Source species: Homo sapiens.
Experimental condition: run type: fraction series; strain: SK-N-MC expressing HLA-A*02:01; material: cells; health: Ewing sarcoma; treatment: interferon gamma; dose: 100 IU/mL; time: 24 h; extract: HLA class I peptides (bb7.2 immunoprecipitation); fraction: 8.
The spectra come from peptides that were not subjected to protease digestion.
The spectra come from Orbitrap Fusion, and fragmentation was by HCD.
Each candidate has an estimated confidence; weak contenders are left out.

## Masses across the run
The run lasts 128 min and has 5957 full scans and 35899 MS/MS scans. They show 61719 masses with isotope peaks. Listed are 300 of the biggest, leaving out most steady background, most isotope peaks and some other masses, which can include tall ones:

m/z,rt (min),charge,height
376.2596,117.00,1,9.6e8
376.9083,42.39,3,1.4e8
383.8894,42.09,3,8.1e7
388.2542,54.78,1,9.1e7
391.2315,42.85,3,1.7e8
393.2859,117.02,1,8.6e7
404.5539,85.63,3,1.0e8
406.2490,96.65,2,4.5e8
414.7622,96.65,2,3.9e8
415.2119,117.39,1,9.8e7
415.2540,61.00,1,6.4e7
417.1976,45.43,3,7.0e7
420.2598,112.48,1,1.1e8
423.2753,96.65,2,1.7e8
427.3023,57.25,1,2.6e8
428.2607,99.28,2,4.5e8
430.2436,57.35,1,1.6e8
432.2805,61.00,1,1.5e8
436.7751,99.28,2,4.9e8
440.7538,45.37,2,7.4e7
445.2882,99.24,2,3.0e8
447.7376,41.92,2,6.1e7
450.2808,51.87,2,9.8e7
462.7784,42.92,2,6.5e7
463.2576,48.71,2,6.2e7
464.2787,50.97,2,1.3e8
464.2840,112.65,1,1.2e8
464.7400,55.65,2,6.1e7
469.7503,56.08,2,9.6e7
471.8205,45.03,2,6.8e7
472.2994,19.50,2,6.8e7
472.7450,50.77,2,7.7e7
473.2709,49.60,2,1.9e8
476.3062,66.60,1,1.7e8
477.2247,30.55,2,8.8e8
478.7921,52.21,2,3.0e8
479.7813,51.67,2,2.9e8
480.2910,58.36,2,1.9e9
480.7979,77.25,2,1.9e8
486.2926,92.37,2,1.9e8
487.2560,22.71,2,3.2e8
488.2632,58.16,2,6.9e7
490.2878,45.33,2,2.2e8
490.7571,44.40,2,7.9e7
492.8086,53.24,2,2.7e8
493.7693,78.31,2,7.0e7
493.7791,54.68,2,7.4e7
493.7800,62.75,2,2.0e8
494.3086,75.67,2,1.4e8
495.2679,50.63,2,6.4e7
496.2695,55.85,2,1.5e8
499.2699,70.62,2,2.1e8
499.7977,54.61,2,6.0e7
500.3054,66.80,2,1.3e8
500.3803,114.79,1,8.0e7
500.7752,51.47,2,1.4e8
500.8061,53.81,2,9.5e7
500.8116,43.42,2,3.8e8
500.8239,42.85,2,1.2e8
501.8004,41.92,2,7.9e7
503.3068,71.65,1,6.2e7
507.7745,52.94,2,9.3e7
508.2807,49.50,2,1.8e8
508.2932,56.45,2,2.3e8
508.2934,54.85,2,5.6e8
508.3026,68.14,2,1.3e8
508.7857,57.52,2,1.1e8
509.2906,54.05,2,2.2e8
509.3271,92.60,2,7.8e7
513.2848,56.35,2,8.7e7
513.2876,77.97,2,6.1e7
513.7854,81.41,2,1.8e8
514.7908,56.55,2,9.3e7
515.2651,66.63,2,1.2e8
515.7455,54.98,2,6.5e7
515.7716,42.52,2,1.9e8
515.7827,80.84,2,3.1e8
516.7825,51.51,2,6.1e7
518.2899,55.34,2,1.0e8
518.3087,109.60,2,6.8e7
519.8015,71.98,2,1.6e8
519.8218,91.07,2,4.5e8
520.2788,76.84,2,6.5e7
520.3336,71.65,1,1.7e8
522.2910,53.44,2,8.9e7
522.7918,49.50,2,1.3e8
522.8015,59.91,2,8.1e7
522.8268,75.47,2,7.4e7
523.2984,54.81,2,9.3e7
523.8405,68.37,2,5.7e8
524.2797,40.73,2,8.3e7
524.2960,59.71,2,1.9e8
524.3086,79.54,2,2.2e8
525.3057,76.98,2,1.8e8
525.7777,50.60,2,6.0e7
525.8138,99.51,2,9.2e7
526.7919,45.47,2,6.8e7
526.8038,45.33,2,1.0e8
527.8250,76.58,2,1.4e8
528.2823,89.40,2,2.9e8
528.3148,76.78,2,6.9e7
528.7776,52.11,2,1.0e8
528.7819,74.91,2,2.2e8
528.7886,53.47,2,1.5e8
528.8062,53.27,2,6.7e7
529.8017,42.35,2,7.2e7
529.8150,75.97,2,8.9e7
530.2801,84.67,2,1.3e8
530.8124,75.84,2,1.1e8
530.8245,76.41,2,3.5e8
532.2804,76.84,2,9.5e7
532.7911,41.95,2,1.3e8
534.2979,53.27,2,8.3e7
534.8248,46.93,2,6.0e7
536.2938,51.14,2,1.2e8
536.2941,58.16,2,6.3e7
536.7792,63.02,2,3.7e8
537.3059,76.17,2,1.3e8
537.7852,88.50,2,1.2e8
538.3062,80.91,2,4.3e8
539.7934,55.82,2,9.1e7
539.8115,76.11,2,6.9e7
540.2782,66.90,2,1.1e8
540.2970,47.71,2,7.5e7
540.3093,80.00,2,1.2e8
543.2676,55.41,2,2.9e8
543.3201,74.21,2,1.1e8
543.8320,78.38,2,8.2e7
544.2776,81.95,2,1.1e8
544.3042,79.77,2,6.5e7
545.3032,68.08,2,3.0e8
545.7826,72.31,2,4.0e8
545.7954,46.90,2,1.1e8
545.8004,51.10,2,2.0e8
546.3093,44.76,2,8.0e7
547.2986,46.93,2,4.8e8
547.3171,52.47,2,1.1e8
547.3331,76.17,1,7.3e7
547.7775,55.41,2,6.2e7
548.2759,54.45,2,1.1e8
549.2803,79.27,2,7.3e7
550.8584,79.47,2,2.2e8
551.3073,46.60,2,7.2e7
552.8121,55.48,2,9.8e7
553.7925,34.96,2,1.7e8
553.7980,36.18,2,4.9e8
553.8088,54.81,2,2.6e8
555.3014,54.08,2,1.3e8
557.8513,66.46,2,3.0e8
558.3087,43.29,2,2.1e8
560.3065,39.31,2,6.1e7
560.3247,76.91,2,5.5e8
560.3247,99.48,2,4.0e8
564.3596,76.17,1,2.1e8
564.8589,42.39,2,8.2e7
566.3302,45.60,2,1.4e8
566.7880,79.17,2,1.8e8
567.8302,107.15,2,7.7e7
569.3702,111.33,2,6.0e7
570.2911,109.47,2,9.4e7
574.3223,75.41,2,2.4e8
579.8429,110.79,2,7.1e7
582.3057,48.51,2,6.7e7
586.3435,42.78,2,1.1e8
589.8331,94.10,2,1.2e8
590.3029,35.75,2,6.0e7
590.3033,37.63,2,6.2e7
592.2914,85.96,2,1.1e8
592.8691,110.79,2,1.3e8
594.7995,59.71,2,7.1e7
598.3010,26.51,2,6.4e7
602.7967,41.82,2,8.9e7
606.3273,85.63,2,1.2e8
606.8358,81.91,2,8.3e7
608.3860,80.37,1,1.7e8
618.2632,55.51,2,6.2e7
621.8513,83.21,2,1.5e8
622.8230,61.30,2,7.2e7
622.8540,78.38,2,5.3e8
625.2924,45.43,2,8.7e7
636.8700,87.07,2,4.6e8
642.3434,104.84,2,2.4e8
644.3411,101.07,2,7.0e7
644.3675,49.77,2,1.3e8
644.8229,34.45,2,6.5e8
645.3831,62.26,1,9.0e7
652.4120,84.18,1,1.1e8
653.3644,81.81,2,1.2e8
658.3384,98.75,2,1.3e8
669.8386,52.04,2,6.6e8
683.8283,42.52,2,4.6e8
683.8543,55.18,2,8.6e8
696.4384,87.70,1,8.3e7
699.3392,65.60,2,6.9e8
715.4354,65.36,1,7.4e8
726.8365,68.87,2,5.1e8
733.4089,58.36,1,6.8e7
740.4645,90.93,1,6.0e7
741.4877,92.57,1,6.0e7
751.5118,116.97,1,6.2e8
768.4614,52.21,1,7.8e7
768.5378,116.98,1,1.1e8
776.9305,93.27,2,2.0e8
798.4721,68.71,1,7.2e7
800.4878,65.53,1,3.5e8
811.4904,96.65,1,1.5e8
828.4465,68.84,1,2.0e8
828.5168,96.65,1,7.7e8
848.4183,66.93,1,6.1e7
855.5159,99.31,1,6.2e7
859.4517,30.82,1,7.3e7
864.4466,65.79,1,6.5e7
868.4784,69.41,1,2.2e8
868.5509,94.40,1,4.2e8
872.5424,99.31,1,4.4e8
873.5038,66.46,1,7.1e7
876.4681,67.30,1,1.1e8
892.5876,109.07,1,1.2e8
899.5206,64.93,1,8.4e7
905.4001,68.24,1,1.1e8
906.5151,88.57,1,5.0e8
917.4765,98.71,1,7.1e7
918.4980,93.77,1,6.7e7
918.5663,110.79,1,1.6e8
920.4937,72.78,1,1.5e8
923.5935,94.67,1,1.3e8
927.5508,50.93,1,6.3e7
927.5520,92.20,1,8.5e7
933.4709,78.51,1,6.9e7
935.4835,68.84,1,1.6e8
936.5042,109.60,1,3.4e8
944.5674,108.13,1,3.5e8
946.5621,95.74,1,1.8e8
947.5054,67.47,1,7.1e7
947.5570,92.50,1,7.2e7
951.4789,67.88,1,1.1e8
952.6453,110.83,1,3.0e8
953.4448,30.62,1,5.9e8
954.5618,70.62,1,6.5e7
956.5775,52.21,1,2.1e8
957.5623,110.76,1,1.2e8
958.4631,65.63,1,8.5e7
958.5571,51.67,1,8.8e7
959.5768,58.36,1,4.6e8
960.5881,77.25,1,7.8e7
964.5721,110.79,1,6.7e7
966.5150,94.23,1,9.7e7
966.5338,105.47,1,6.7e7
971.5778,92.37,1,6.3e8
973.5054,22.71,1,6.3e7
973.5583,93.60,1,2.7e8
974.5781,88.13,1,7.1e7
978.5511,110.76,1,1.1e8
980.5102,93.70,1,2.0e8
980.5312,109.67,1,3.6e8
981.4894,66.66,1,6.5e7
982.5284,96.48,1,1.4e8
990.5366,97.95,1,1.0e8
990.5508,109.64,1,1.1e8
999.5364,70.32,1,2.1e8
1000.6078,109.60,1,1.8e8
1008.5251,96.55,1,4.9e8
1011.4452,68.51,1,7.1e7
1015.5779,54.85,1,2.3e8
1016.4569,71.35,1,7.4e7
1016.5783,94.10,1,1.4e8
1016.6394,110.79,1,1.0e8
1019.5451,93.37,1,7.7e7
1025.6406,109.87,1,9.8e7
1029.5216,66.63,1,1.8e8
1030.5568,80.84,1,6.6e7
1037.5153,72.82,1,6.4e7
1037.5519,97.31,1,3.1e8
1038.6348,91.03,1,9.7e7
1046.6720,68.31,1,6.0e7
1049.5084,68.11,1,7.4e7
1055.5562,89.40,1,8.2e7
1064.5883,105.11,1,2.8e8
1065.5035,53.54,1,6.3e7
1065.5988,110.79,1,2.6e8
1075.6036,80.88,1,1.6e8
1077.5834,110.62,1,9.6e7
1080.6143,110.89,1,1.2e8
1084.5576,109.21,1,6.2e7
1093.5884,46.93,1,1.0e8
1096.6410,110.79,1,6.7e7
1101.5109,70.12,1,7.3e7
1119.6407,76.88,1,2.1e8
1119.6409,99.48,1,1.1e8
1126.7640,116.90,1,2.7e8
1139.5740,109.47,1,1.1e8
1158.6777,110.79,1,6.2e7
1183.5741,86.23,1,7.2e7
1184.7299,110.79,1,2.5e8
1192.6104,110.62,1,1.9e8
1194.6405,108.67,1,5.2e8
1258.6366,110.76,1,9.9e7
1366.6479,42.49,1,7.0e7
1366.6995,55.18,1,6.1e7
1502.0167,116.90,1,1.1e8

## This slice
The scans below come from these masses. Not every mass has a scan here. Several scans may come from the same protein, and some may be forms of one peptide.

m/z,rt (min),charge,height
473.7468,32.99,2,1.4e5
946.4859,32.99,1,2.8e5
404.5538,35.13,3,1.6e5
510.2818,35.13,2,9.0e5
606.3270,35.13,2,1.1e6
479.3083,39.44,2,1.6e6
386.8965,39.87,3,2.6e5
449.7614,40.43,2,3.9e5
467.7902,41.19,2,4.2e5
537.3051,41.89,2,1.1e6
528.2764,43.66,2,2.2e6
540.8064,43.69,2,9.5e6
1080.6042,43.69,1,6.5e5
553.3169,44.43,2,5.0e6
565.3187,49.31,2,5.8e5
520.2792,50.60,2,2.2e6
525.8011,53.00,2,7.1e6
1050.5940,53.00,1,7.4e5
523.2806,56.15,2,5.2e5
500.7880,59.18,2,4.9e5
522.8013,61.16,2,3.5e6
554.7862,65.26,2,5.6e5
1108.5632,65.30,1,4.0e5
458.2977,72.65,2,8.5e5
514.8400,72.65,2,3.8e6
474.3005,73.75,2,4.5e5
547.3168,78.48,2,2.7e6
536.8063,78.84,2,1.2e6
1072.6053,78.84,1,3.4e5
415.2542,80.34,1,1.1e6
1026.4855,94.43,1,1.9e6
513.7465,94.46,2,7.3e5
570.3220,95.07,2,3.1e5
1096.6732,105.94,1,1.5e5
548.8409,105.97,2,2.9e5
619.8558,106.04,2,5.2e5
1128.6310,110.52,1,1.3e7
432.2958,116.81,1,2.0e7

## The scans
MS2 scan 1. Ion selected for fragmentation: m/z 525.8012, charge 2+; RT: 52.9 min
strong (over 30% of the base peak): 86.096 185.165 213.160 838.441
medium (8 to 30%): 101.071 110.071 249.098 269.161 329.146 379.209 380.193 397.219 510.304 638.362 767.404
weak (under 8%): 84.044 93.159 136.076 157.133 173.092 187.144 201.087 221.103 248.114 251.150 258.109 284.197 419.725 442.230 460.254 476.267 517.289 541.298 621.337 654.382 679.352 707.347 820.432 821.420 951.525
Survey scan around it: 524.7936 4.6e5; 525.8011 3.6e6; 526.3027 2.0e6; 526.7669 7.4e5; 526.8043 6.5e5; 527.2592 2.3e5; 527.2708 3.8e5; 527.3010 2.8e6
Peak labels: immonium E-H2O at 84.04, immonium L/I at 86.10, immonium Q at 101.07, immonium H at 110.07, int. AE-CO at 173.09, a2 at 185.17, int. AE at 201.09, b2 at 213.16, y2-H2O at 251.15, int. EQ at 258.11, y2 at 269.16, b3 at 284.20, int. AEQ at 329.15, y3-H2O at 379.21, y3-NH3 at 380.19, y3 at 397.22, y7++ at 419.73, int. IAEQ at 442.23, b8++ at 460.25, y8++ at 476.27, y4 at 510.30, p-NH3++ at 517.29, b5 at 541.30, y5-NH3 at 621.34, y5 at 638.36, b6 at 654.38, y6 at 767.40, y7-H2O at 820.43, y7-NH3 at 821.42, y7 at 838.44, y8 at 951.53
Top candidate: VIAEQIQHL 0.99

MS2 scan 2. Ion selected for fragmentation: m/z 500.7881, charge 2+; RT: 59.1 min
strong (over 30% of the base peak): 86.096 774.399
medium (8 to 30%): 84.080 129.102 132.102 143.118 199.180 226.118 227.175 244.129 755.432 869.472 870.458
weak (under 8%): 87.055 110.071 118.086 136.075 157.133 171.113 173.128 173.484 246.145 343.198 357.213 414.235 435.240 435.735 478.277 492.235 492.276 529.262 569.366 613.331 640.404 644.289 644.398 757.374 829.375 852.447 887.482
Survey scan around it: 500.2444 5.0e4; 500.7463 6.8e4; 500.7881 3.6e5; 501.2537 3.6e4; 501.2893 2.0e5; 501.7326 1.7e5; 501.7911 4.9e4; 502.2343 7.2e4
Peak labels: immonium K-NH3 at 84.08, immonium L/I at 86.10, immonium N at 87.06, y1 at 132.10, int. VA-CO at 143.12, int. VA at 171.11, a2 at 199.18, b2 at 227.18, int. DK at 244.13, y2 at 246.15, int. DKV at 343.20, int. LDK at 357.21, int. DKVA at 414.24, b8++ at 435.24, y8-NH3++ at 435.74, p-NH3++ at 492.28, b5 at 569.37, b6 at 640.40, b7 at 755.43, y7-NH3 at 757.37, y7 at 774.40, b8-NH3 at 852.45, b8 at 869.47, y8-NH3 at 870.46, y8 at 887.48
Top candidate: LLDKVADNL 0.99

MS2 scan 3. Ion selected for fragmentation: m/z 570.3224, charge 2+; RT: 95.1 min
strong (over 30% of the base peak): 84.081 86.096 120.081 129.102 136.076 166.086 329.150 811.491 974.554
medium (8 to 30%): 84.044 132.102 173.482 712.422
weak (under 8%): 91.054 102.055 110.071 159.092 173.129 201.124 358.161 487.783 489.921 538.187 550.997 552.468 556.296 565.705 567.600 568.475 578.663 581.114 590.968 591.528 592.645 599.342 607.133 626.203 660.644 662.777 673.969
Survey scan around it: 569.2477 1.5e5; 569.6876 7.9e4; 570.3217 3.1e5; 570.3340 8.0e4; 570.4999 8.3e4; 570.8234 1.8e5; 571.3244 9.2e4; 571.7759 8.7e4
Peak labels: immonium E-H2O at 84.04, immonium K-NH3 at 84.08, immonium L/I at 86.10, immonium E at 102.06, immonium F at 120.08, immonium Y at 136.08, y1 at 166.09, y2 at 329.15, int. LED at 358.16, b8++ at 487.78, b5 at 599.34, b6 at 712.42, b7 at 811.49, b8 at 974.55
Top candidate: KLLEDLVYF 0.98

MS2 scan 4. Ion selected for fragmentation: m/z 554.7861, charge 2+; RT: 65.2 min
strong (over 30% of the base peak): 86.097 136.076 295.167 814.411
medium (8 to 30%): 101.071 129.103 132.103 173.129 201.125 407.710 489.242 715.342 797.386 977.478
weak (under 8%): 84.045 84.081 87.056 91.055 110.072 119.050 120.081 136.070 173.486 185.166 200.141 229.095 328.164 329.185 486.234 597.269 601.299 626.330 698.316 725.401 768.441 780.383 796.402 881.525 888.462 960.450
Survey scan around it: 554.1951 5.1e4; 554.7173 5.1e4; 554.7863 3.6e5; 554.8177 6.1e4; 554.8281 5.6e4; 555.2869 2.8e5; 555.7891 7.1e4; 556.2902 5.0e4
Peak labels: immonium Q-NH3 at 84.05, immonium L/I at 86.10, immonium N at 87.06, immonium Q at 101.07, y1 at 132.10, immonium Y at 136.08, a2 at 173.13, b2 at 201.13, int. NN at 229.10, y2 at 295.17, int. NNV at 328.16, b3 at 329.19, b6 at 601.30, b7-NH3 at 698.32, b7 at 715.34, b8-H2O at 796.40, b8-NH3 at 797.39, b8 at 814.41, b9-NH3 at 960.45, b9 at 977.48
Top candidate: SLQSANNVYL 0.99

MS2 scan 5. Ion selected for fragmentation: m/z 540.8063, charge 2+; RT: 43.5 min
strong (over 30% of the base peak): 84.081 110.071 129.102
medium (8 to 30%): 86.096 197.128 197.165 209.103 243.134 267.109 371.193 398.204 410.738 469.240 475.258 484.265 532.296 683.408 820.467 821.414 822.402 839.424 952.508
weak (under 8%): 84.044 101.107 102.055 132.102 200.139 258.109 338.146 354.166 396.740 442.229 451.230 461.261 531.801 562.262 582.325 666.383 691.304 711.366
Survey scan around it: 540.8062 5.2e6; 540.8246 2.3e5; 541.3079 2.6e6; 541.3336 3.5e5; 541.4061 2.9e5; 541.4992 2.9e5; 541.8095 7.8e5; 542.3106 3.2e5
Peak labels: immonium E-H2O at 84.04, immonium K-NH3 at 84.08, immonium L/I at 86.10, a1 at 101.11, immonium E at 102.06, immonium H at 110.07, y1 at 132.10, int. AH at 209.10, y2-H2O at 243.13, int. QE at 258.11, int. HE at 267.11, int. AHE at 338.15, int. IQE at 371.19, y3 at 398.20, b7++ at 410.74, int. QELA at 442.23, y4-H2O at 451.23, y4 at 469.24, b8++ at 475.26, p-H2O++ at 531.80, p-NH3++ at 532.30, y5 at 582.33, b6-NH3 at 666.38, b6 at 683.41, y6 at 711.37, b7 at 820.47, y7-H2O at 821.41, y7-NH3 at 822.40, y7 at 839.42, y8 at 952.51
Top candidate: KIQELAHEL 0.99

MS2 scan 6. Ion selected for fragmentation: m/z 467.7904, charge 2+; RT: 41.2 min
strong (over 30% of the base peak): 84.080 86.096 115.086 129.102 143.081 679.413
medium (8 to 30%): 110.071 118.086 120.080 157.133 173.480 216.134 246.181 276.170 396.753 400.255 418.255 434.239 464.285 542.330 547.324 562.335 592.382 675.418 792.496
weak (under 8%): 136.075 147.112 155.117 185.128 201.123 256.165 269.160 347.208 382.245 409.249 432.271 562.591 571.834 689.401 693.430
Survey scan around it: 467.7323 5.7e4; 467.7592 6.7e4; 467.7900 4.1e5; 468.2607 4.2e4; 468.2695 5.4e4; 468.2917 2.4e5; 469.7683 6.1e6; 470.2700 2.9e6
Peak labels: immonium K-NH3 at 84.08, immonium L/I at 86.10, a2 at 115.09, y1 at 118.09, immonium F at 120.08, b2 at 143.08, int. AL-CO at 157.13, int. AL at 185.13, int. LS at 201.12, int. SK at 216.13, y2 at 246.18, b3 at 256.17, int. FK at 276.17, int. KAF at 347.21, y7++ at 396.75, int. ALSK at 400.26, b8++ at 409.25, y8++ at 432.27, int. SKAF at 434.24, y4 at 464.29, b6 at 542.33, y5 at 592.38, y6 at 679.41, b7 at 689.40, y7 at 792.50
Top candidate: AALSKAFKV 0.99

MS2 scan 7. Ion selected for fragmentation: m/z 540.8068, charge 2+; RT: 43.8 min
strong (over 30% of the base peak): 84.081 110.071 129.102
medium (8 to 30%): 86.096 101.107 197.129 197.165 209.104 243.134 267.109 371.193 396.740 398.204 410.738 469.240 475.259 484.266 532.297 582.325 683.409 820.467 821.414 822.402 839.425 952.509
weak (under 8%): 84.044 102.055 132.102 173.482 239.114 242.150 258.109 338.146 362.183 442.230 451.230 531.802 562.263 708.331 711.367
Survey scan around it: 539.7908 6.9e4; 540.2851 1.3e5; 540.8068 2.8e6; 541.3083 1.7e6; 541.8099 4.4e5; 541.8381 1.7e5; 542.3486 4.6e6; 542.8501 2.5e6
Same precursor as scan 5 and at about the same time. The peaks in common include scan 5's b8++, y1, y3, y4, y5, y6, y7 and y8.
Peak labels: immonium E-H2O at 84.04, immonium K-NH3 at 84.08, immonium L/I at 86.10, a1 at 101.11, immonium E at 102.06, immonium H at 110.07, y1 at 132.10, int. AH at 209.10, int. HE-CO at 239.11, int. IQ at 242.15, y2-H2O at 243.13, int. QE at 258.11, int. HE at 267.11, int. AHE at 338.15, int. IQE at 371.19, y3 at 398.20, b7++ at 410.74, int. QELA at 442.23, y4-H2O at 451.23, y4 at 469.24, b8++ at 475.26, p-H2O++ at 531.80, p-NH3++ at 532.30, y5 at 582.33, b6 at 683.41, y6 at 711.37, b7 at 820.47, y7-H2O at 821.41, y7-NH3 at 822.40, y7 at 839.43, y8 at 952.51
Top candidate: KIQELAHEL 0.99

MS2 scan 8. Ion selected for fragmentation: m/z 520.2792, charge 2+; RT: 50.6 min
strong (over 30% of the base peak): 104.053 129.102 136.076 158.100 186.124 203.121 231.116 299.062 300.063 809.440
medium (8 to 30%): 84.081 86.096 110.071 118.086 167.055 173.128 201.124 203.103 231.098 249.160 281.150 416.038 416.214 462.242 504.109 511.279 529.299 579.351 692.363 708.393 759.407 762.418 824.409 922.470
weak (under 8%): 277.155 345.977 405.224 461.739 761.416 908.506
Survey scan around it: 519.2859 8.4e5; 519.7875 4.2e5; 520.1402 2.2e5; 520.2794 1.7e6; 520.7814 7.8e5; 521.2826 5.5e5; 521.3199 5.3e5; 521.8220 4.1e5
Peak labels: immonium K-NH3 at 84.08, immonium L/I at 86.10, immonium M at 104.05, y1 at 118.09, immonium Y at 136.08, int. VT-CO at 173.13, int. GK at 186.12, int. VT at 201.12, int. TE-CO at 203.10, a2 at 203.12, int. TE at 231.10, b2 at 231.12, int. IY-CO at 249.16, int. IY at 277.16, y2 at 281.15, y7++ at 405.22, int. TEGK at 416.21, b8++ at 461.74, p-H2O++ at 511.28, y5 at 579.35, y6 at 708.39, b7 at 759.41, y7 at 809.44, y8 at 908.51, b8 at 922.47
Top candidate: MVTEGKIYV 0.99

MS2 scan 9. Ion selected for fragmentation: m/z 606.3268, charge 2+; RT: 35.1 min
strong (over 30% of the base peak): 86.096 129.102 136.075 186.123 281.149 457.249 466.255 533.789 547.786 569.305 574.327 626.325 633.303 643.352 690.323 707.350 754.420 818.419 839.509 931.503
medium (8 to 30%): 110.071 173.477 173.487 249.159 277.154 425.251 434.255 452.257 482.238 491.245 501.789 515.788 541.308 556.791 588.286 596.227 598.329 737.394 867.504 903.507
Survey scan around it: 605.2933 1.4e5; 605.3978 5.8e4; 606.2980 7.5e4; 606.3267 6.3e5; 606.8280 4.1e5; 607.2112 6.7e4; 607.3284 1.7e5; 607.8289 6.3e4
Against scan 8, this peptide measures about 172.10 Da heavier. The peaks in common include that scan's y2. Moved by the same mass, divided by the ion's charge: that scan's b7 to 931.50 (b8 here), b8++ to 547.79 (b9++ here).
Peak labels: immonium L/I at 86.10, immonium Y at 136.08, y2 at 281.15, b8-H2O++ at 457.25, b8++ at 466.26, b9++ at 547.79, b5-CH4SO at 569.31, p-CH4SO++ at 574.33, b6-CH4SO at 626.33, b5 at 633.30, b6 at 690.32, b7-CH4SO at 754.42, b7 at 818.42, b8-CH4SO at 867.50, a8 at 903.51, b8 at 931.50
Top candidate: RM[+15.9949]VTEGKIYV 0.99

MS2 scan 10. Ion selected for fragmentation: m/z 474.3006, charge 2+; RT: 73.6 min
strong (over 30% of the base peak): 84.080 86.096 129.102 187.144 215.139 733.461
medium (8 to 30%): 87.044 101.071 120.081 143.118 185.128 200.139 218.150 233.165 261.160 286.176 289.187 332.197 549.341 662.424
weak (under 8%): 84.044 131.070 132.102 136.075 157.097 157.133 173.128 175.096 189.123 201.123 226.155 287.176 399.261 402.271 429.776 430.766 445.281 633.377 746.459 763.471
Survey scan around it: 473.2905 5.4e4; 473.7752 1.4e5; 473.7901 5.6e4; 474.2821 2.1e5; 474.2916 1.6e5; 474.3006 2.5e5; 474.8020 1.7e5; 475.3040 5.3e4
Peak labels: immonium K-NH3 at 84.08, immonium L/I at 86.10, immonium F at 120.08, int. LA-CO at 157.13, int. LA at 185.13, a2 at 187.14, y2-H2O at 200.14, y2-NH3 at 201.12, b2 at 215.14, y2 at 218.15, int. LF-CO at 233.17, int. LF at 261.16, b3 at 286.18, y3 at 289.19, int. ALF at 332.20, b4 at 399.26, y4 at 402.27, b8++ at 429.78, int. LALF at 445.28, y5 at 549.34, y6 at 662.42, y7 at 733.46
Top candidate: TLALFIAKA 0.99

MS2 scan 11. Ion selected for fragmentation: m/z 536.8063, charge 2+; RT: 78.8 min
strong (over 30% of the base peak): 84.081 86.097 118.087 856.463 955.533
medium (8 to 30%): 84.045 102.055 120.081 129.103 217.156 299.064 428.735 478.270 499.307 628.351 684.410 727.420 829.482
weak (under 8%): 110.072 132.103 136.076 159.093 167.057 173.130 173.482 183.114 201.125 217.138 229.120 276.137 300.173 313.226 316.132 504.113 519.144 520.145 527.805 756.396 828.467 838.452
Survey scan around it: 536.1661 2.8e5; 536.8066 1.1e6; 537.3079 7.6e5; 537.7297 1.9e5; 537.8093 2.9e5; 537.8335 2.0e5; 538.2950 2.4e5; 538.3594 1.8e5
Peak labels: immonium E-H2O at 84.05, immonium K-NH3 at 84.08, immonium L/I at 86.10, immonium E at 102.06, y1 at 118.09, immonium W at 159.09, b2-NH3 at 183.11, int. EV-CO at 201.13, y2 at 217.16, int. EV at 229.12, int. LW at 300.17, b3 at 313.23, int. WE at 316.13, b7++ at 428.74, b8++ at 478.27, b4 at 499.31, p-H2O++ at 527.81, b5 at 628.35, b6 at 727.42, a7 at 828.47, b7-H2O at 838.45, b7 at 856.46, b8 at 955.53
Top candidate: KALWEVEVV 0.99

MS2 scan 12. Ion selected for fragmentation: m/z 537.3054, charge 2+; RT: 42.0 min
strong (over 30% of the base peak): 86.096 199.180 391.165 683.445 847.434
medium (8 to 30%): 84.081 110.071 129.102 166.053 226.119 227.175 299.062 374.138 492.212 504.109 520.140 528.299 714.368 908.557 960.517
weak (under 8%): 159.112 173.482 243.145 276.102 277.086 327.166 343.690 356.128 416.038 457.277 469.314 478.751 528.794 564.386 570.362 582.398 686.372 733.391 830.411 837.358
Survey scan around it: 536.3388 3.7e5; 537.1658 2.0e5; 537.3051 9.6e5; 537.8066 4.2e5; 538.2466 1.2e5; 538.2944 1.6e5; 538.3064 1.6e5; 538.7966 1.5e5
Peak labels: immonium K-NH3 at 84.08, immonium L/I at 86.10, y1 at 166.05, a2 at 199.18, int. PQ at 226.12, b2 at 227.18, int. NK at 243.15, y2-H2O at 276.10, y2-NH3 at 277.09, y3-CH4SO at 327.17, y3-NH3 at 374.14, y3 at 391.17, int. NKLT at 457.28, b4 at 469.31, y4 at 492.21, p-H2O++ at 528.30, p-NH3++ at 528.79, b5-H2O at 564.39, b5 at 582.40, b6 at 683.45, y6 at 733.39, y7-NH3 at 830.41, y7 at 847.43, b8 at 908.56, y8 at 960.52
Top candidate: ILNKLTPQM[+15.9949] 0.99

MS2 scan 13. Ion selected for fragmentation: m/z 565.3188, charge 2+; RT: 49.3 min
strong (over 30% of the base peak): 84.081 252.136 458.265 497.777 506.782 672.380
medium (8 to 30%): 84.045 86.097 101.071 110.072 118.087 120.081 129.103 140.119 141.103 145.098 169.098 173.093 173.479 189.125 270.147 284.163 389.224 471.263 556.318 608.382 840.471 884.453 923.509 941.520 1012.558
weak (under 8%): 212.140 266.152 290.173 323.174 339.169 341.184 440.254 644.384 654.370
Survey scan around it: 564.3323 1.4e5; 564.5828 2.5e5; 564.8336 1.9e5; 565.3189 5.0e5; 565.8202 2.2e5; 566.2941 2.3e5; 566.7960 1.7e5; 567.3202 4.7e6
Peak labels: immonium K-NH3 at 84.08, immonium L/I at 86.10, y1 at 118.09, int. PA-CO at 141.10, int. AT-CO at 145.10, int. PA at 169.10, int. AT at 173.09, y2 at 189.13, b2-CH4SO at 212.14, int. PAT-H2O at 252.14, int. PSV-H2O at 266.15, int. PAT at 270.15, int. PSV at 284.16, y3 at 290.17, int. PATA at 341.18, b3 at 389.22, y5-H2O at 440.25, y5 at 458.27, b9++ at 471.26, b10-H2O++ at 497.78, b10++ at 506.78, p-H2O++ at 556.32, b6-CH4SO at 608.38, a6 at 644.38, b6-H2O at 654.37, b6 at 672.38, b8 at 840.47, b9-H2O at 923.51, b9 at 941.52, b10 at 1012.56
Top candidate: KM[+15.9949]LPSVPATAV 0.99

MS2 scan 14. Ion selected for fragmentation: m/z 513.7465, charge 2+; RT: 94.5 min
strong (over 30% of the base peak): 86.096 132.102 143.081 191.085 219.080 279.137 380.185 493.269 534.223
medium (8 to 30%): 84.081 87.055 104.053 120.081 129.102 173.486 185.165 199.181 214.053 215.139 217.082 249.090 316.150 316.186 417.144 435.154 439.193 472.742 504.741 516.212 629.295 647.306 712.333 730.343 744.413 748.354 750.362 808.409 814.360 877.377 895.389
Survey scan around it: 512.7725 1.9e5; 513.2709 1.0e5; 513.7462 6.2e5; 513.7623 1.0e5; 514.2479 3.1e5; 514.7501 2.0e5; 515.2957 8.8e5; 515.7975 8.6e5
Peak labels: immonium L/I at 86.10, immonium M at 104.05, y1 at 132.10, a2 at 191.09, y2-CH4SO at 215.14, int. TD at 217.08, b2 at 219.08, int. TM[+15.9949] at 249.09, y2 at 279.14, int. TDV at 316.15, y3-CH4SO at 316.19, y3 at 380.19, b4-H2O at 417.14, b4 at 435.15, y4 at 493.27, p-H2O++ at 504.74, b5-H2O at 516.21, b5 at 534.22, b6-H2O at 629.30, b6 at 647.31, b7-H2O at 730.34, y7-CH4SO at 744.41, b7 at 748.35, y7 at 808.41, b8-H2O at 877.38, b8 at 895.39
Top candidate: SMTDVLTM[+15.9949]L 0.99

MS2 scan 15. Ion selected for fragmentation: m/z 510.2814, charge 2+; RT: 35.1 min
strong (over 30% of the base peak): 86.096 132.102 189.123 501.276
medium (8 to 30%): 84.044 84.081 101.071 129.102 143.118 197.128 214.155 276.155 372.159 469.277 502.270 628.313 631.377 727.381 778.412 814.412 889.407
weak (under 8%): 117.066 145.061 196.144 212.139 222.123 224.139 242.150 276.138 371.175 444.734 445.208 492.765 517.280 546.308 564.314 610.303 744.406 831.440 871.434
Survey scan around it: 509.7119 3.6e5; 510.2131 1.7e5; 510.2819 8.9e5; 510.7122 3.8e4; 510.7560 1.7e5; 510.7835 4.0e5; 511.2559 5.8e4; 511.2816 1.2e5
Peak labels: immonium Q-NH3 at 84.04, immonium K-NH3 at 84.08, immonium L/I at 86.10, a1 at 101.07, int. SG-CO at 117.07, y1 at 132.10, int. SG at 145.06, y2 at 189.12, a2 at 214.16, b2-H2O at 224.14, b2 at 242.15, int. M[+15.9949]K at 276.14, y3 at 276.16, b3-H2O at 371.18, b3-NH3 at 372.16, b8++ at 444.73, p-H2O++ at 501.28, b4 at 517.28, b5-NH3 at 628.31, y6 at 631.38, b6-NH3 at 727.38, b6 at 744.41, y7 at 778.41, b7-NH3 at 814.41, b7 at 831.44, b8-NH3 at 871.43
Top candidate: QLM[+15.9949]KQVSGL 0.98

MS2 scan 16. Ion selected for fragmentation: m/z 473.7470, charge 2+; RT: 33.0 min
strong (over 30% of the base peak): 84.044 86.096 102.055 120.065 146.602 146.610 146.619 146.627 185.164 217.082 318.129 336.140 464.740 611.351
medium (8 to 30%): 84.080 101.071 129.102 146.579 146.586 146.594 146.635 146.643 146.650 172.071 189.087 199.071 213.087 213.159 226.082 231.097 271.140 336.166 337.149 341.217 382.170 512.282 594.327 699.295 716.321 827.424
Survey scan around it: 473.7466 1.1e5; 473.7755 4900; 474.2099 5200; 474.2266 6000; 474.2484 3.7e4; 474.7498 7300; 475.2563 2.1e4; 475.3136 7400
Peak labels: immonium E-H2O at 84.04, immonium L/I at 86.10, immonium Q at 101.07, y1-H2O at 102.06, y1 at 120.07, int. NG at 172.07, a2 at 185.16, int. SE-CO at 189.09, int. SE-H2O at 199.07, b2 at 213.16, int. SE at 217.08, y2-H2O at 231.10, int. NGV at 271.14, y3-H2O at 318.13, y3 at 336.14, b3 at 341.22, p-H2O++ at 464.74, b5 at 512.28, b6-NH3 at 594.33, b6 at 611.35, y7-H2O at 716.32, b8 at 827.42
Top candidate: VLQNGVSET 0.99

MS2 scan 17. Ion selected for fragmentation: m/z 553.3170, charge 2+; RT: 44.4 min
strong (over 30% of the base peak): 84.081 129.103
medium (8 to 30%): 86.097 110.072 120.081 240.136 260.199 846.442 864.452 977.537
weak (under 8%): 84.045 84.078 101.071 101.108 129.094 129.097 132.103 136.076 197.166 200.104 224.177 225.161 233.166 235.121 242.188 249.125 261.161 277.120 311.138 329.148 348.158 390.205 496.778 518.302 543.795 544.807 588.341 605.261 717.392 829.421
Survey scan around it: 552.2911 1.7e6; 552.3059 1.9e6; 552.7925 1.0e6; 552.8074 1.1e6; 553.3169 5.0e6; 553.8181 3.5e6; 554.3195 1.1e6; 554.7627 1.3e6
Peak labels: immonium E-H2O at 84.05, immonium K-NH3 at 84.08, immonium L/I at 86.10, immonium Q at 101.07, a1 at 101.11, immonium F at 120.08, y1 at 132.10, b2-H2O at 224.18, b2-NH3 at 225.16, b2 at 242.19, y2 at 260.20, int. EAQ-H2O at 311.14, int. EAQ at 329.15, int. FEA at 348.16, int. LFE at 390.21, b4 at 518.30, p-NH3++ at 544.81, y5 at 588.34, b6 at 717.39, b7-NH3 at 829.42, b7 at 846.44, y7 at 864.45, y8 at 977.54
Top candidate: KLFEAQEKL 0.99

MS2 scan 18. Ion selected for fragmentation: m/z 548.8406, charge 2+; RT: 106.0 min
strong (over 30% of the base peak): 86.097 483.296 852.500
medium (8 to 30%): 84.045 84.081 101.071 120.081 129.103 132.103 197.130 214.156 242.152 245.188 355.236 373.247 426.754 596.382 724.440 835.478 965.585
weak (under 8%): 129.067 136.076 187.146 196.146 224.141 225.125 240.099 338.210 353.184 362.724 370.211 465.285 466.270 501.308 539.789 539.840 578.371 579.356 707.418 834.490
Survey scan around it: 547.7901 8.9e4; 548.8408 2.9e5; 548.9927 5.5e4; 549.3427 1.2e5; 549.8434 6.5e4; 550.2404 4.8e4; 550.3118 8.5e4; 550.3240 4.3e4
Peak labels: immonium Q-NH3 at 84.05, immonium L/I at 86.10, a1 at 101.07, y1 at 132.10, a2 at 214.16, b2-H2O at 224.14, b2-NH3 at 225.13, b2 at 242.15, y2 at 245.19, b3-NH3 at 338.21, b3 at 355.24, int. QLQ at 370.21, y3 at 373.25, b4-H2O at 465.29, b4-NH3 at 466.27, b4 at 483.30, y4 at 501.31, p-H2O++ at 539.84, b5-H2O at 578.37, b5-NH3 at 579.36, b5 at 596.38, b6-NH3 at 707.42, b6 at 724.44, b7-H2O at 834.49, b7-NH3 at 835.48, b7 at 852.50, b8 at 965.59
Top candidate: QLLQLQQLL 0.99

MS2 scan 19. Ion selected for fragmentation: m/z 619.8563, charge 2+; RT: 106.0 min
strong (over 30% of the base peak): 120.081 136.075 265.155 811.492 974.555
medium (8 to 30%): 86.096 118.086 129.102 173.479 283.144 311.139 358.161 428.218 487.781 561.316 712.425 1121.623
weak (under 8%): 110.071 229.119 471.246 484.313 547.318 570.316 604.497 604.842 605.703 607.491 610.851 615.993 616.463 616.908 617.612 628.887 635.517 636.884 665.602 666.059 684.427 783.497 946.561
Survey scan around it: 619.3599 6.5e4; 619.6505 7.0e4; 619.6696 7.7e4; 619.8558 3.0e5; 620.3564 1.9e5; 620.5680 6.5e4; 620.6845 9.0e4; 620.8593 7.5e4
Against scan 3, this peptide measures about 99.07 Da heavier. The peaks in common include that scan's b6, b7, b8 and b8++. Moved by the same mass: scan 3's y1 to 265.16 (y2 here), y2 to 428.22 (y3 here).
Peak labels: immonium L/I at 86.10, y1 at 118.09, immonium F at 120.08, immonium Y at 136.08, int. DL at 229.12, y2 at 265.16, int. YF-CO at 283.14, int. YF at 311.14, int. LED at 358.16, y3 at 428.22, int. LLED at 471.25, b4 at 484.31, b8++ at 487.78, b9++ at 561.32, p-H2O++ at 610.85, a6 at 684.43, b6 at 712.43, a7 at 783.50, b7 at 811.49, a8 at 946.56, b8 at 974.56, b9 at 1121.62
Top candidate: KLLEDLVYFV 0.99

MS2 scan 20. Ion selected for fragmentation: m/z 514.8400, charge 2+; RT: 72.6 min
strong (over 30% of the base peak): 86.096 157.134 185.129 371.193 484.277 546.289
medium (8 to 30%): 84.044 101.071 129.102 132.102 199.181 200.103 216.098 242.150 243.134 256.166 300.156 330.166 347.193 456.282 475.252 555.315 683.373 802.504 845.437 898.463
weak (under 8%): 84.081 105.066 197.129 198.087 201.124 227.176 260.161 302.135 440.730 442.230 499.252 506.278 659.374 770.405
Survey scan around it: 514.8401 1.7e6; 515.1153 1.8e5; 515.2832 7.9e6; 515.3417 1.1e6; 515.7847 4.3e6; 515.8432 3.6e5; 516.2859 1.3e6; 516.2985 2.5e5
Peak labels: immonium E-H2O at 84.04, immonium K-NH3 at 84.08, immonium L/I at 86.10, y1 at 132.10, a2 at 199.18, b2 at 227.18, int. TEA at 302.14, y7 at 802.50
Top candidate: ILKITEAKL 0.40; else LLSDVLKKL 0.10; else LLETAKLKL 0.10

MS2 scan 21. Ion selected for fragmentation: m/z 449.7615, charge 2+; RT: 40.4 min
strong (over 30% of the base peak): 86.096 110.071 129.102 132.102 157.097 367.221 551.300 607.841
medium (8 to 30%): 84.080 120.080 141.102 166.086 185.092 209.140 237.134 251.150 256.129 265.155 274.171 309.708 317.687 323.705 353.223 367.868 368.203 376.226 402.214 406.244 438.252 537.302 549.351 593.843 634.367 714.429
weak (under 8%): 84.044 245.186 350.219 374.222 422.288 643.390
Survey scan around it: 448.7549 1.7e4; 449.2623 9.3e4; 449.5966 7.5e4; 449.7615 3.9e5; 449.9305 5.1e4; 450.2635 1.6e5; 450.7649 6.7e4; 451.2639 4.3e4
Peak labels: immonium K-NH3 at 84.08, immonium L/I at 86.10, immonium H at 110.07, immonium F at 120.08, a2 at 157.10, y1 at 166.09, b2 at 185.09, int. HV-CO at 209.14, int. HV at 237.13, int. IH at 251.15, b3 at 256.13, y2 at 265.16, b6++ at 317.69, int. IHV at 350.22, b7++ at 367.22, y3 at 402.21, y7++ at 406.24, b6 at 634.37, y5 at 643.39, y6 at 714.43
Top candidate: SPAKIHVF 0.99

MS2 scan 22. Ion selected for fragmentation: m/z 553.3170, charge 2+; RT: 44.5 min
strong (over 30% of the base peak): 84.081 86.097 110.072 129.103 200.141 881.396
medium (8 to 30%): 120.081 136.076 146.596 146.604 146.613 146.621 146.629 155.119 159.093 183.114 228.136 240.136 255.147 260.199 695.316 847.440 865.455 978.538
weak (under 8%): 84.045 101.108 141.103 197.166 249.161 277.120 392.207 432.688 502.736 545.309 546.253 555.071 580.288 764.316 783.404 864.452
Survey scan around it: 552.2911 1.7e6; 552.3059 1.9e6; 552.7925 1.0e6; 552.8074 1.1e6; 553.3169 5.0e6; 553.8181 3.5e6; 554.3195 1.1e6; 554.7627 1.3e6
Peak labels: immonium E-H2O at 84.05, immonium K-NH3 at 84.08, immonium L/I at 86.10, a1 at 101.11, immonium F at 120.08, y2 at 260.20, y7 at 864.45
Top candidate: KLFEAQEKL 0.80; else KLEAEM[+15.9949]KKL 0.10

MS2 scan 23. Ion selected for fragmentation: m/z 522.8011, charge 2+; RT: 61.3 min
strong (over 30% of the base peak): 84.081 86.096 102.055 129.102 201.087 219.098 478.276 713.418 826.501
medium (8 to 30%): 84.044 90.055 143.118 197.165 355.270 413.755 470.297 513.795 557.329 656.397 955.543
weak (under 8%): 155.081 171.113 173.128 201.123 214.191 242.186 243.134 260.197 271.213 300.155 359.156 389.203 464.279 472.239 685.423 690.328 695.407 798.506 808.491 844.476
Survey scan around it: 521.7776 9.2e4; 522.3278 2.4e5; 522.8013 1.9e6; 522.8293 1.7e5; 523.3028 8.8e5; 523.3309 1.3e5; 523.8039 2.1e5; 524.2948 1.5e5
Peak labels: immonium E-H2O at 84.04, immonium K-NH3 at 84.08, immonium L/I at 86.10, y1 at 90.06, immonium E at 102.06, int. GI-CO at 143.12, int. GI at 171.11, y2-H2O at 201.09, a2 at 214.19, y2 at 219.10, b2 at 242.19, int. IE at 243.13, int. GIE at 300.16, b3 at 355.27, int. DSVG at 359.16, y4 at 389.20, b8++ at 413.76, b4 at 470.30, b9++ at 478.28, p-H2O++ at 513.80, b5 at 557.33, b6 at 656.40, a7 at 685.42, y7 at 690.33, b7-H2O at 695.41, b7 at 713.42, a8 at 798.51, b8-H2O at 808.49, b8 at 826.50, b9 at 955.54
Top candidate: KILDSVGIEA 0.99

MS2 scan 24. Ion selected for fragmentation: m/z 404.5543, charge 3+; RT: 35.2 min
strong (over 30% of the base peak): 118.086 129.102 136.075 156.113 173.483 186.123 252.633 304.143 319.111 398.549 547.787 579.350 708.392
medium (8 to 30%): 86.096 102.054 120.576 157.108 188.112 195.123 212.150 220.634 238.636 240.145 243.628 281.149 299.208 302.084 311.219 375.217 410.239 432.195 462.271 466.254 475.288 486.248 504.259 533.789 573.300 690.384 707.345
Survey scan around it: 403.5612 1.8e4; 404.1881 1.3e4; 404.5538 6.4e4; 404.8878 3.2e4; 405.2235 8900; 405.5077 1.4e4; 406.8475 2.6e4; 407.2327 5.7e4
The same neutral mass as scan 9, at another charge and at about the same time. Recurring here: that scan's b8++, b9++ and y2.
Peak labels: immonium L/I at 86.10, immonium E at 102.05, y1 at 118.09, immonium Y at 136.08, int. GK at 186.12, b2-CH4SO at 240.15, b4-H2O++ at 243.63, b4++ at 252.63, y2 at 281.15, int. GKI at 299.21, b2 at 304.14, a3 at 375.22, p-H2O+++ at 398.55, int. GKIY at 462.27, b8++ at 466.25, b4-H2O at 486.25, b4 at 504.26, b9++ at 547.79, y5 at 579.35, y6-H2O at 690.38, y6 at 708.39
Top candidate: RM[+15.9949]VTEGKIYV 0.99

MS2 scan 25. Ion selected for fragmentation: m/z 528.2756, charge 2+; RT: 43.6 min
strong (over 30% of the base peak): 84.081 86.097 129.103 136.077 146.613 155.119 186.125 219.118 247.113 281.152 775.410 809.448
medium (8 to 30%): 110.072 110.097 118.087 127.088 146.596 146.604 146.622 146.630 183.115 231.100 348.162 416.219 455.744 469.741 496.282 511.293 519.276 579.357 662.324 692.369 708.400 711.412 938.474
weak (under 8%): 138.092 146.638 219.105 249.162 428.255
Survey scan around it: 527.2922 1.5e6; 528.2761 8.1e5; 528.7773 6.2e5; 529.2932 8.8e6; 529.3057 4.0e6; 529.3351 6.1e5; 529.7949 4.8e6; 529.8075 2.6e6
Against scan 8, the neutral mass is about 15.99 Da heavier. The peaks in common include scan 8's y1, y2, y5, y6 and y7. Moved by the same mass, divided by the ion's charge: scan 8's b2 to 247.11, b7 to 775.41, b8 to 938.47, b8++ to 469.74.
Peak labels: immonium K-NH3 at 84.08, immonium L/I at 86.10, y1 at 118.09, immonium Y at 136.08, b2-CH4SO at 183.12, int. GK at 186.13, a2 at 219.12, int. TE at 231.10, b2 at 247.11, y2 at 281.15, b3 at 348.16, int. TEGK at 416.22, int. EGKI at 428.26, b8++ at 469.74, p-CH4SO++ at 496.28, p-H2O++ at 519.28, y5 at 579.36, b6 at 662.32, y6 at 708.40, b7-CH4SO at 711.41, b7 at 775.41, y7 at 809.45, b8 at 938.47
Top candidate: M[+15.9949]VTEGKIYV 0.99

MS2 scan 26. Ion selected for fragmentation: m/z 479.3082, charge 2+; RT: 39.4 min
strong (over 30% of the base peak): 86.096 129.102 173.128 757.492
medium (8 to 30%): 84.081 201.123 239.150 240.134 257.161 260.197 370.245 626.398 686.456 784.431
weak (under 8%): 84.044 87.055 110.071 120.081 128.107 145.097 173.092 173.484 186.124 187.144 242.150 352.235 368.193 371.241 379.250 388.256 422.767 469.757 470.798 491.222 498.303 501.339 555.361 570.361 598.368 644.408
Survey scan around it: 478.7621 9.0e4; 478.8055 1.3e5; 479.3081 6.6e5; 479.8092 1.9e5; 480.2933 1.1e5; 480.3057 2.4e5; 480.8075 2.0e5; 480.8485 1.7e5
Peak labels: immonium Q-NH3 at 84.04, immonium K-NH3 at 84.08, immonium L/I at 86.10, a2 at 173.13, int. GK at 186.12, b2 at 201.12, int. IQ at 242.15, int. QK at 257.16, y2 at 260.20, y3-H2O at 370.25, y7++ at 379.25, y3 at 388.26, p-NH3++ at 470.80, y4 at 501.34, b6 at 570.36, y6 at 686.46, y7 at 757.49
Top candidate: SLAGKIQKL 0.80; else SLAGLKQIK 0.15

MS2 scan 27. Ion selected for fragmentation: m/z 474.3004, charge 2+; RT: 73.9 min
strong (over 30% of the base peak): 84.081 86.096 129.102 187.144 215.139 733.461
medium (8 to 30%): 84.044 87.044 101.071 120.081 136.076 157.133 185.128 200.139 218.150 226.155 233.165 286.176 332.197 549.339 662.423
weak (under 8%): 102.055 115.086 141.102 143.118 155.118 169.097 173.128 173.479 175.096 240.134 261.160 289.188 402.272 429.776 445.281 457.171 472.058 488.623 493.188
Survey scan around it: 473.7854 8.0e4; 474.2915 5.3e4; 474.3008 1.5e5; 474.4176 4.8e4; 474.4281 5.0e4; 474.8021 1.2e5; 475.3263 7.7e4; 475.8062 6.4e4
Same precursor as scan 10 and at about the same time. Recurring here: that scan's b3, b8++, y2, y3, y4, y5, y6 and y7.
Peak labels: immonium K-NH3 at 84.08, immonium L/I at 86.10, immonium F at 120.08, int. LA-CO at 157.13, int. LA at 185.13, a2 at 187.14, y2-H2O at 200.14, b2 at 215.14, y2 at 218.15, int. LF-CO at 233.17, int. LF at 261.16, b3 at 286.18, y3 at 289.19, int. ALF at 332.20, y4 at 402.27, b8++ at 429.78, int. LALF at 445.28, y5 at 549.34, y6 at 662.42, y7 at 733.46
Top candidate: TLALFIAKA 0.99

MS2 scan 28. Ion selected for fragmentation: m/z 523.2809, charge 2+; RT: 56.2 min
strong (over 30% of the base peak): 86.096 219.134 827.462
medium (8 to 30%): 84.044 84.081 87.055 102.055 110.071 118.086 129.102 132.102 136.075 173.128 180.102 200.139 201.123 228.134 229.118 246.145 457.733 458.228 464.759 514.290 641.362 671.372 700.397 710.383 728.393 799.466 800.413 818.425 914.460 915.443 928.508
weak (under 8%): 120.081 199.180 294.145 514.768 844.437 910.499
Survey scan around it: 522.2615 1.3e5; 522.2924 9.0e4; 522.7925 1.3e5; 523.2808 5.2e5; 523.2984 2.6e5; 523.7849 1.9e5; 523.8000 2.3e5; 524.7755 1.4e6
Peak labels: immonium E-H2O at 84.04, immonium K-NH3 at 84.08, immonium L/I at 86.10, a1 at 87.06, immonium E at 102.06, y1 at 132.10, a2 at 200.14, b2 at 228.13, y2-NH3 at 229.12, y2 at 246.15, b8++ at 457.73, p-NH3++ at 514.77, b6 at 671.37, b7 at 800.41, y7 at 818.43, b8 at 914.46
Top candidate: NLKDTVENL 0.80

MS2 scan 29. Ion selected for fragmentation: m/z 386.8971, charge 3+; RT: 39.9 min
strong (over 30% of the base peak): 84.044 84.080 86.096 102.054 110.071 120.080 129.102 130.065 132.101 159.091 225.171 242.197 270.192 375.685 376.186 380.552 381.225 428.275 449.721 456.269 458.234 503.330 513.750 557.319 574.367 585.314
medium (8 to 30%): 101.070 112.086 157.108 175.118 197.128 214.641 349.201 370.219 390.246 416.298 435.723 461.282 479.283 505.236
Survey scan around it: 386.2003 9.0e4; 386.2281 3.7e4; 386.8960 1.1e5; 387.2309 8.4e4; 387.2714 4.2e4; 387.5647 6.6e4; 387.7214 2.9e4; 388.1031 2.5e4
Peak labels: immonium E-H2O at 84.04, immonium K-NH3 at 84.08, immonium L/I at 86.10, immonium E at 102.05, immonium R-NH3 at 112.09, y1 at 132.10, immonium W at 159.09, a2 at 242.20, b2 at 270.19, p-NH3+++ at 381.23, y3 at 416.30, a3 at 428.28, b3 at 456.27, y4 at 503.33, a4 at 557.32, y5 at 574.37, b4 at 585.31
Top candidate: RLWEASKRL 0.99

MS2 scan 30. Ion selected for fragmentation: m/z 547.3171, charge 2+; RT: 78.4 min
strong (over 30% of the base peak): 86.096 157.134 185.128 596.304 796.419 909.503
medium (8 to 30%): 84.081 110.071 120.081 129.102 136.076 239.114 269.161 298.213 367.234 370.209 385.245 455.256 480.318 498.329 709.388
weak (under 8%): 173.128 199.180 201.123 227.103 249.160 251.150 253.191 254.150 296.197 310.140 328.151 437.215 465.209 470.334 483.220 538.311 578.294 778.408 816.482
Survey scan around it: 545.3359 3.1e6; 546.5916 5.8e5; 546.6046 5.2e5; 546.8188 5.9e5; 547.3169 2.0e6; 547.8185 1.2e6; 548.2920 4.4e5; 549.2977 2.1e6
Peak labels: immonium L/I at 86.10, immonium H at 110.07, a2 at 157.13, int. LS-CO at 173.13, b2 at 185.13, int. LS at 201.12, int. PE at 227.10, int. TH at 239.11, y2-H2O at 251.15, y2 at 269.16, b3 at 298.21, int. PET-H2O at 310.14, int. PET at 328.15, b4-H2O at 367.23, y3 at 370.21, b4 at 385.25, y8++ at 455.26, int. PETH at 465.21, a5 at 470.33, b5-H2O at 480.32, b5 at 498.33, p-H2O++ at 538.31, y5-H2O at 578.29, y5 at 596.30, y6 at 709.39, y7-H2O at 778.41, y7 at 796.42, y8 at 909.50
Top candidate: ALLSLPETHL 0.99

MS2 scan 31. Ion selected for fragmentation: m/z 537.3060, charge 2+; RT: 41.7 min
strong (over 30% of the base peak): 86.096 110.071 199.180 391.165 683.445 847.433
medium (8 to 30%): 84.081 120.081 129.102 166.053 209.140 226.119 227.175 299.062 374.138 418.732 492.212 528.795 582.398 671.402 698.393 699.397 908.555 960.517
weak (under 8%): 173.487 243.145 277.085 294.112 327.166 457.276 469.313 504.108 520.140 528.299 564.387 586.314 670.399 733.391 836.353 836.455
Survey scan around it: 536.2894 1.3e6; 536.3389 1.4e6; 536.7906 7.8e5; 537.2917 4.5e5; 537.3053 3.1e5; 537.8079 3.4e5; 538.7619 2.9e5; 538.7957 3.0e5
Same precursor as scan 12 and at about the same time. Shared peaks include scan 12's b6, b8, y1, y3, y4, y6, y7 and y8.
Peak labels: immonium K-NH3 at 84.08, immonium L/I at 86.10, y1 at 166.05, a2 at 199.18, int. PQ at 226.12, b2 at 227.18, int. NK at 243.15, y2-NH3 at 277.09, y2 at 294.11, y3-CH4SO at 327.17, y3-NH3 at 374.14, y3 at 391.17, int. NKLT at 457.28, b4 at 469.31, y4 at 492.21, p-H2O++ at 528.30, p-NH3++ at 528.80, b5-H2O at 564.39, b5 at 582.40, b6 at 683.45, y6 at 733.39, y7 at 847.43, b8 at 908.56, y8 at 960.52
Top candidate: ILNKLTPQM[+15.9949] 0.99

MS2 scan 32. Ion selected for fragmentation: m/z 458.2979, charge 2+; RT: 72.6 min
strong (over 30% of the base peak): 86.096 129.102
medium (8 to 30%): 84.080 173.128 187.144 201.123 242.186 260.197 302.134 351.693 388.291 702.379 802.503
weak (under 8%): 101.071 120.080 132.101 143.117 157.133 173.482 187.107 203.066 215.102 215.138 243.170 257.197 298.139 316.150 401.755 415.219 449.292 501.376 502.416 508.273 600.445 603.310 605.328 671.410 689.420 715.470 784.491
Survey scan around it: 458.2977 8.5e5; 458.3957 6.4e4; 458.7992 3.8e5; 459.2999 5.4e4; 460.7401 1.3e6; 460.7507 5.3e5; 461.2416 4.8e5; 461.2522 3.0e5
Peak labels: immonium K-NH3 at 84.08, immonium L/I at 86.10, y1 at 132.10, a2 at 173.13, int. DV-CO at 187.11, b2 at 201.12, int. SD at 203.07, int. DV at 215.10, y2-H2O at 242.19, y2-NH3 at 243.17, int. KK at 257.20, y2 at 260.20, b3-H2O at 298.14, int. SDV at 302.13, b3 at 316.15, y3 at 388.29, y7++ at 401.76, b4 at 415.22, p-H2O++ at 449.29, y4 at 501.38, y5 at 600.45, y6 at 715.47, b7 at 784.49, y7 at 802.50
Top candidate: LSDVLKKL 0.99

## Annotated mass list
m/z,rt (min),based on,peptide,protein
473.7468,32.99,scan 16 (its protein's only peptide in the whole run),VLQNGVSET,RPAP1 (rests on one peptide)
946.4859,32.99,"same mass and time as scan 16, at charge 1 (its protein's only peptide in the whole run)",VLQNGVSET,RPAP1 (rests on one peptide)
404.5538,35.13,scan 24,RM[+15.9949]VTEGKIYV,PSMD12
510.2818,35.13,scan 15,QLM[+15.9949]KQVSGL,EIF4G3
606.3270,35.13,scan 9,RM[+15.9949]VTEGKIYV,PSMD12
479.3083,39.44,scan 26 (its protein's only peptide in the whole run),SLAGKIQKL (uncertain),"MGAT4B, if the peptide is right (rests on one peptide)"
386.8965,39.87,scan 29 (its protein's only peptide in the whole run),RLWEASKRL,DHRS13 (rests on one peptide)
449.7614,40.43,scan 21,SPAKIHVF,SND1
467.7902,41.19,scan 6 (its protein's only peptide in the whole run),AALSKAFKV,HYOU1 (rests on one peptide)
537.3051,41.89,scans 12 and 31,ILNKLTPQM[+15.9949],EIF4G3 (or a close relative)
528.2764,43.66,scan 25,M[+15.9949]VTEGKIYV,PSMD12
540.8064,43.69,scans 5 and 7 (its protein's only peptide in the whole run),KIQELAHEL,PEX14 (rests on one peptide)
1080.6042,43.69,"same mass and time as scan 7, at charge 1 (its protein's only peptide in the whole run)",KIQELAHEL,PEX14 (rests on one peptide)
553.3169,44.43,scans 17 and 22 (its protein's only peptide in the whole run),KLFEAQEKL,CARS1 (rests on one peptide)
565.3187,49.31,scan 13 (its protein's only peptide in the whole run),KM[+15.9949]LPSVPATAV,ZMYM4 (rests on one peptide)
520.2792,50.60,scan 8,MVTEGKIYV,PSMD12
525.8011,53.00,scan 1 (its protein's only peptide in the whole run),VIAEQIQHL,C1orf50 (rests on one peptide)
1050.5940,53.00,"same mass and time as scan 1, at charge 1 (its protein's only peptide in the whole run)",VIAEQIQHL,C1orf50 (rests on one peptide)
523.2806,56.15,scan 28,NLKDTVENL (uncertain),"SPAG5, if the peptide is right"
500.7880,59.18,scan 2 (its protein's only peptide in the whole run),LLDKVADNL,ILF3 (rests on one peptide)
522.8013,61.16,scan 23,KILDSVGIEA,RPLP2
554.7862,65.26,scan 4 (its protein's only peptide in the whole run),SLQSANNVYL,MASTL (rests on one peptide)
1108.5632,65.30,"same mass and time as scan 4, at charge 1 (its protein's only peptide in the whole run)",SLQSANNVYL,MASTL (rests on one peptide)
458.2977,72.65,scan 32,LSDVLKKL,BCOR
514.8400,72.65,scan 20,ILKITEAKL (only a guess),-
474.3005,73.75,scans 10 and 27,TLALFIAKA,URB1
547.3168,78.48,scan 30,ALLSLPETHL,URB1
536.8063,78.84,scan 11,KALWEVEVV,ITPR1
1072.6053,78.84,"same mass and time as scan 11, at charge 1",KALWEVEVV,ITPR1
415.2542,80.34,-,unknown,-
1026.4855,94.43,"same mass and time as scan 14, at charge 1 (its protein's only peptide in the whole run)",SMTDVLTM[+15.9949]L,KIAA1217 (rests on one peptide)
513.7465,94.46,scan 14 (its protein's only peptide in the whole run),SMTDVLTM[+15.9949]L,KIAA1217 (rests on one peptide)
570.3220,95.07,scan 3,KLLEDLVYF,ITPR1
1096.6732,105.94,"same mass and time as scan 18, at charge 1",QLLQLQQLL,CIZ1
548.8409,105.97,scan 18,QLLQLQQLL,CIZ1
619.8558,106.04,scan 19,KLLEDLVYFV,ITPR1
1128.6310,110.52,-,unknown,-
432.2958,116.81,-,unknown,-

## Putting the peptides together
- Scans 3, 11 and 19: 3 peptides of Inositol 1,4,5-trisphosphate-gated calcium channel ITPR1 (ITPR1, Q14643). These scans cover residues 279-287 and 475-484 of its 2758 residues.
- Scans 8, 9, 24 and 25: 2 peptides of 26S proteasome non-ATPase regulatory subunit 12 (PSMD12, O00232). These scans cover residues 129-138 of its 456 residues.
- Scans 10, 27 and 30: 2 peptides of Nucleolar pre-ribosomal-associated protein 1 (URB1, O60287). These scans cover residues 1126-1135 and 1729-1737 of its 2271 residues.
- Scans 12, 15 and 31: 2 peptides of Eukaryotic translation initiation factor 4 gamma 3 (EIF4G3, O43432). These scans cover residues 761-769 and 772-780 of its 1585 residues. 1 of the peptides could also come from a close relative.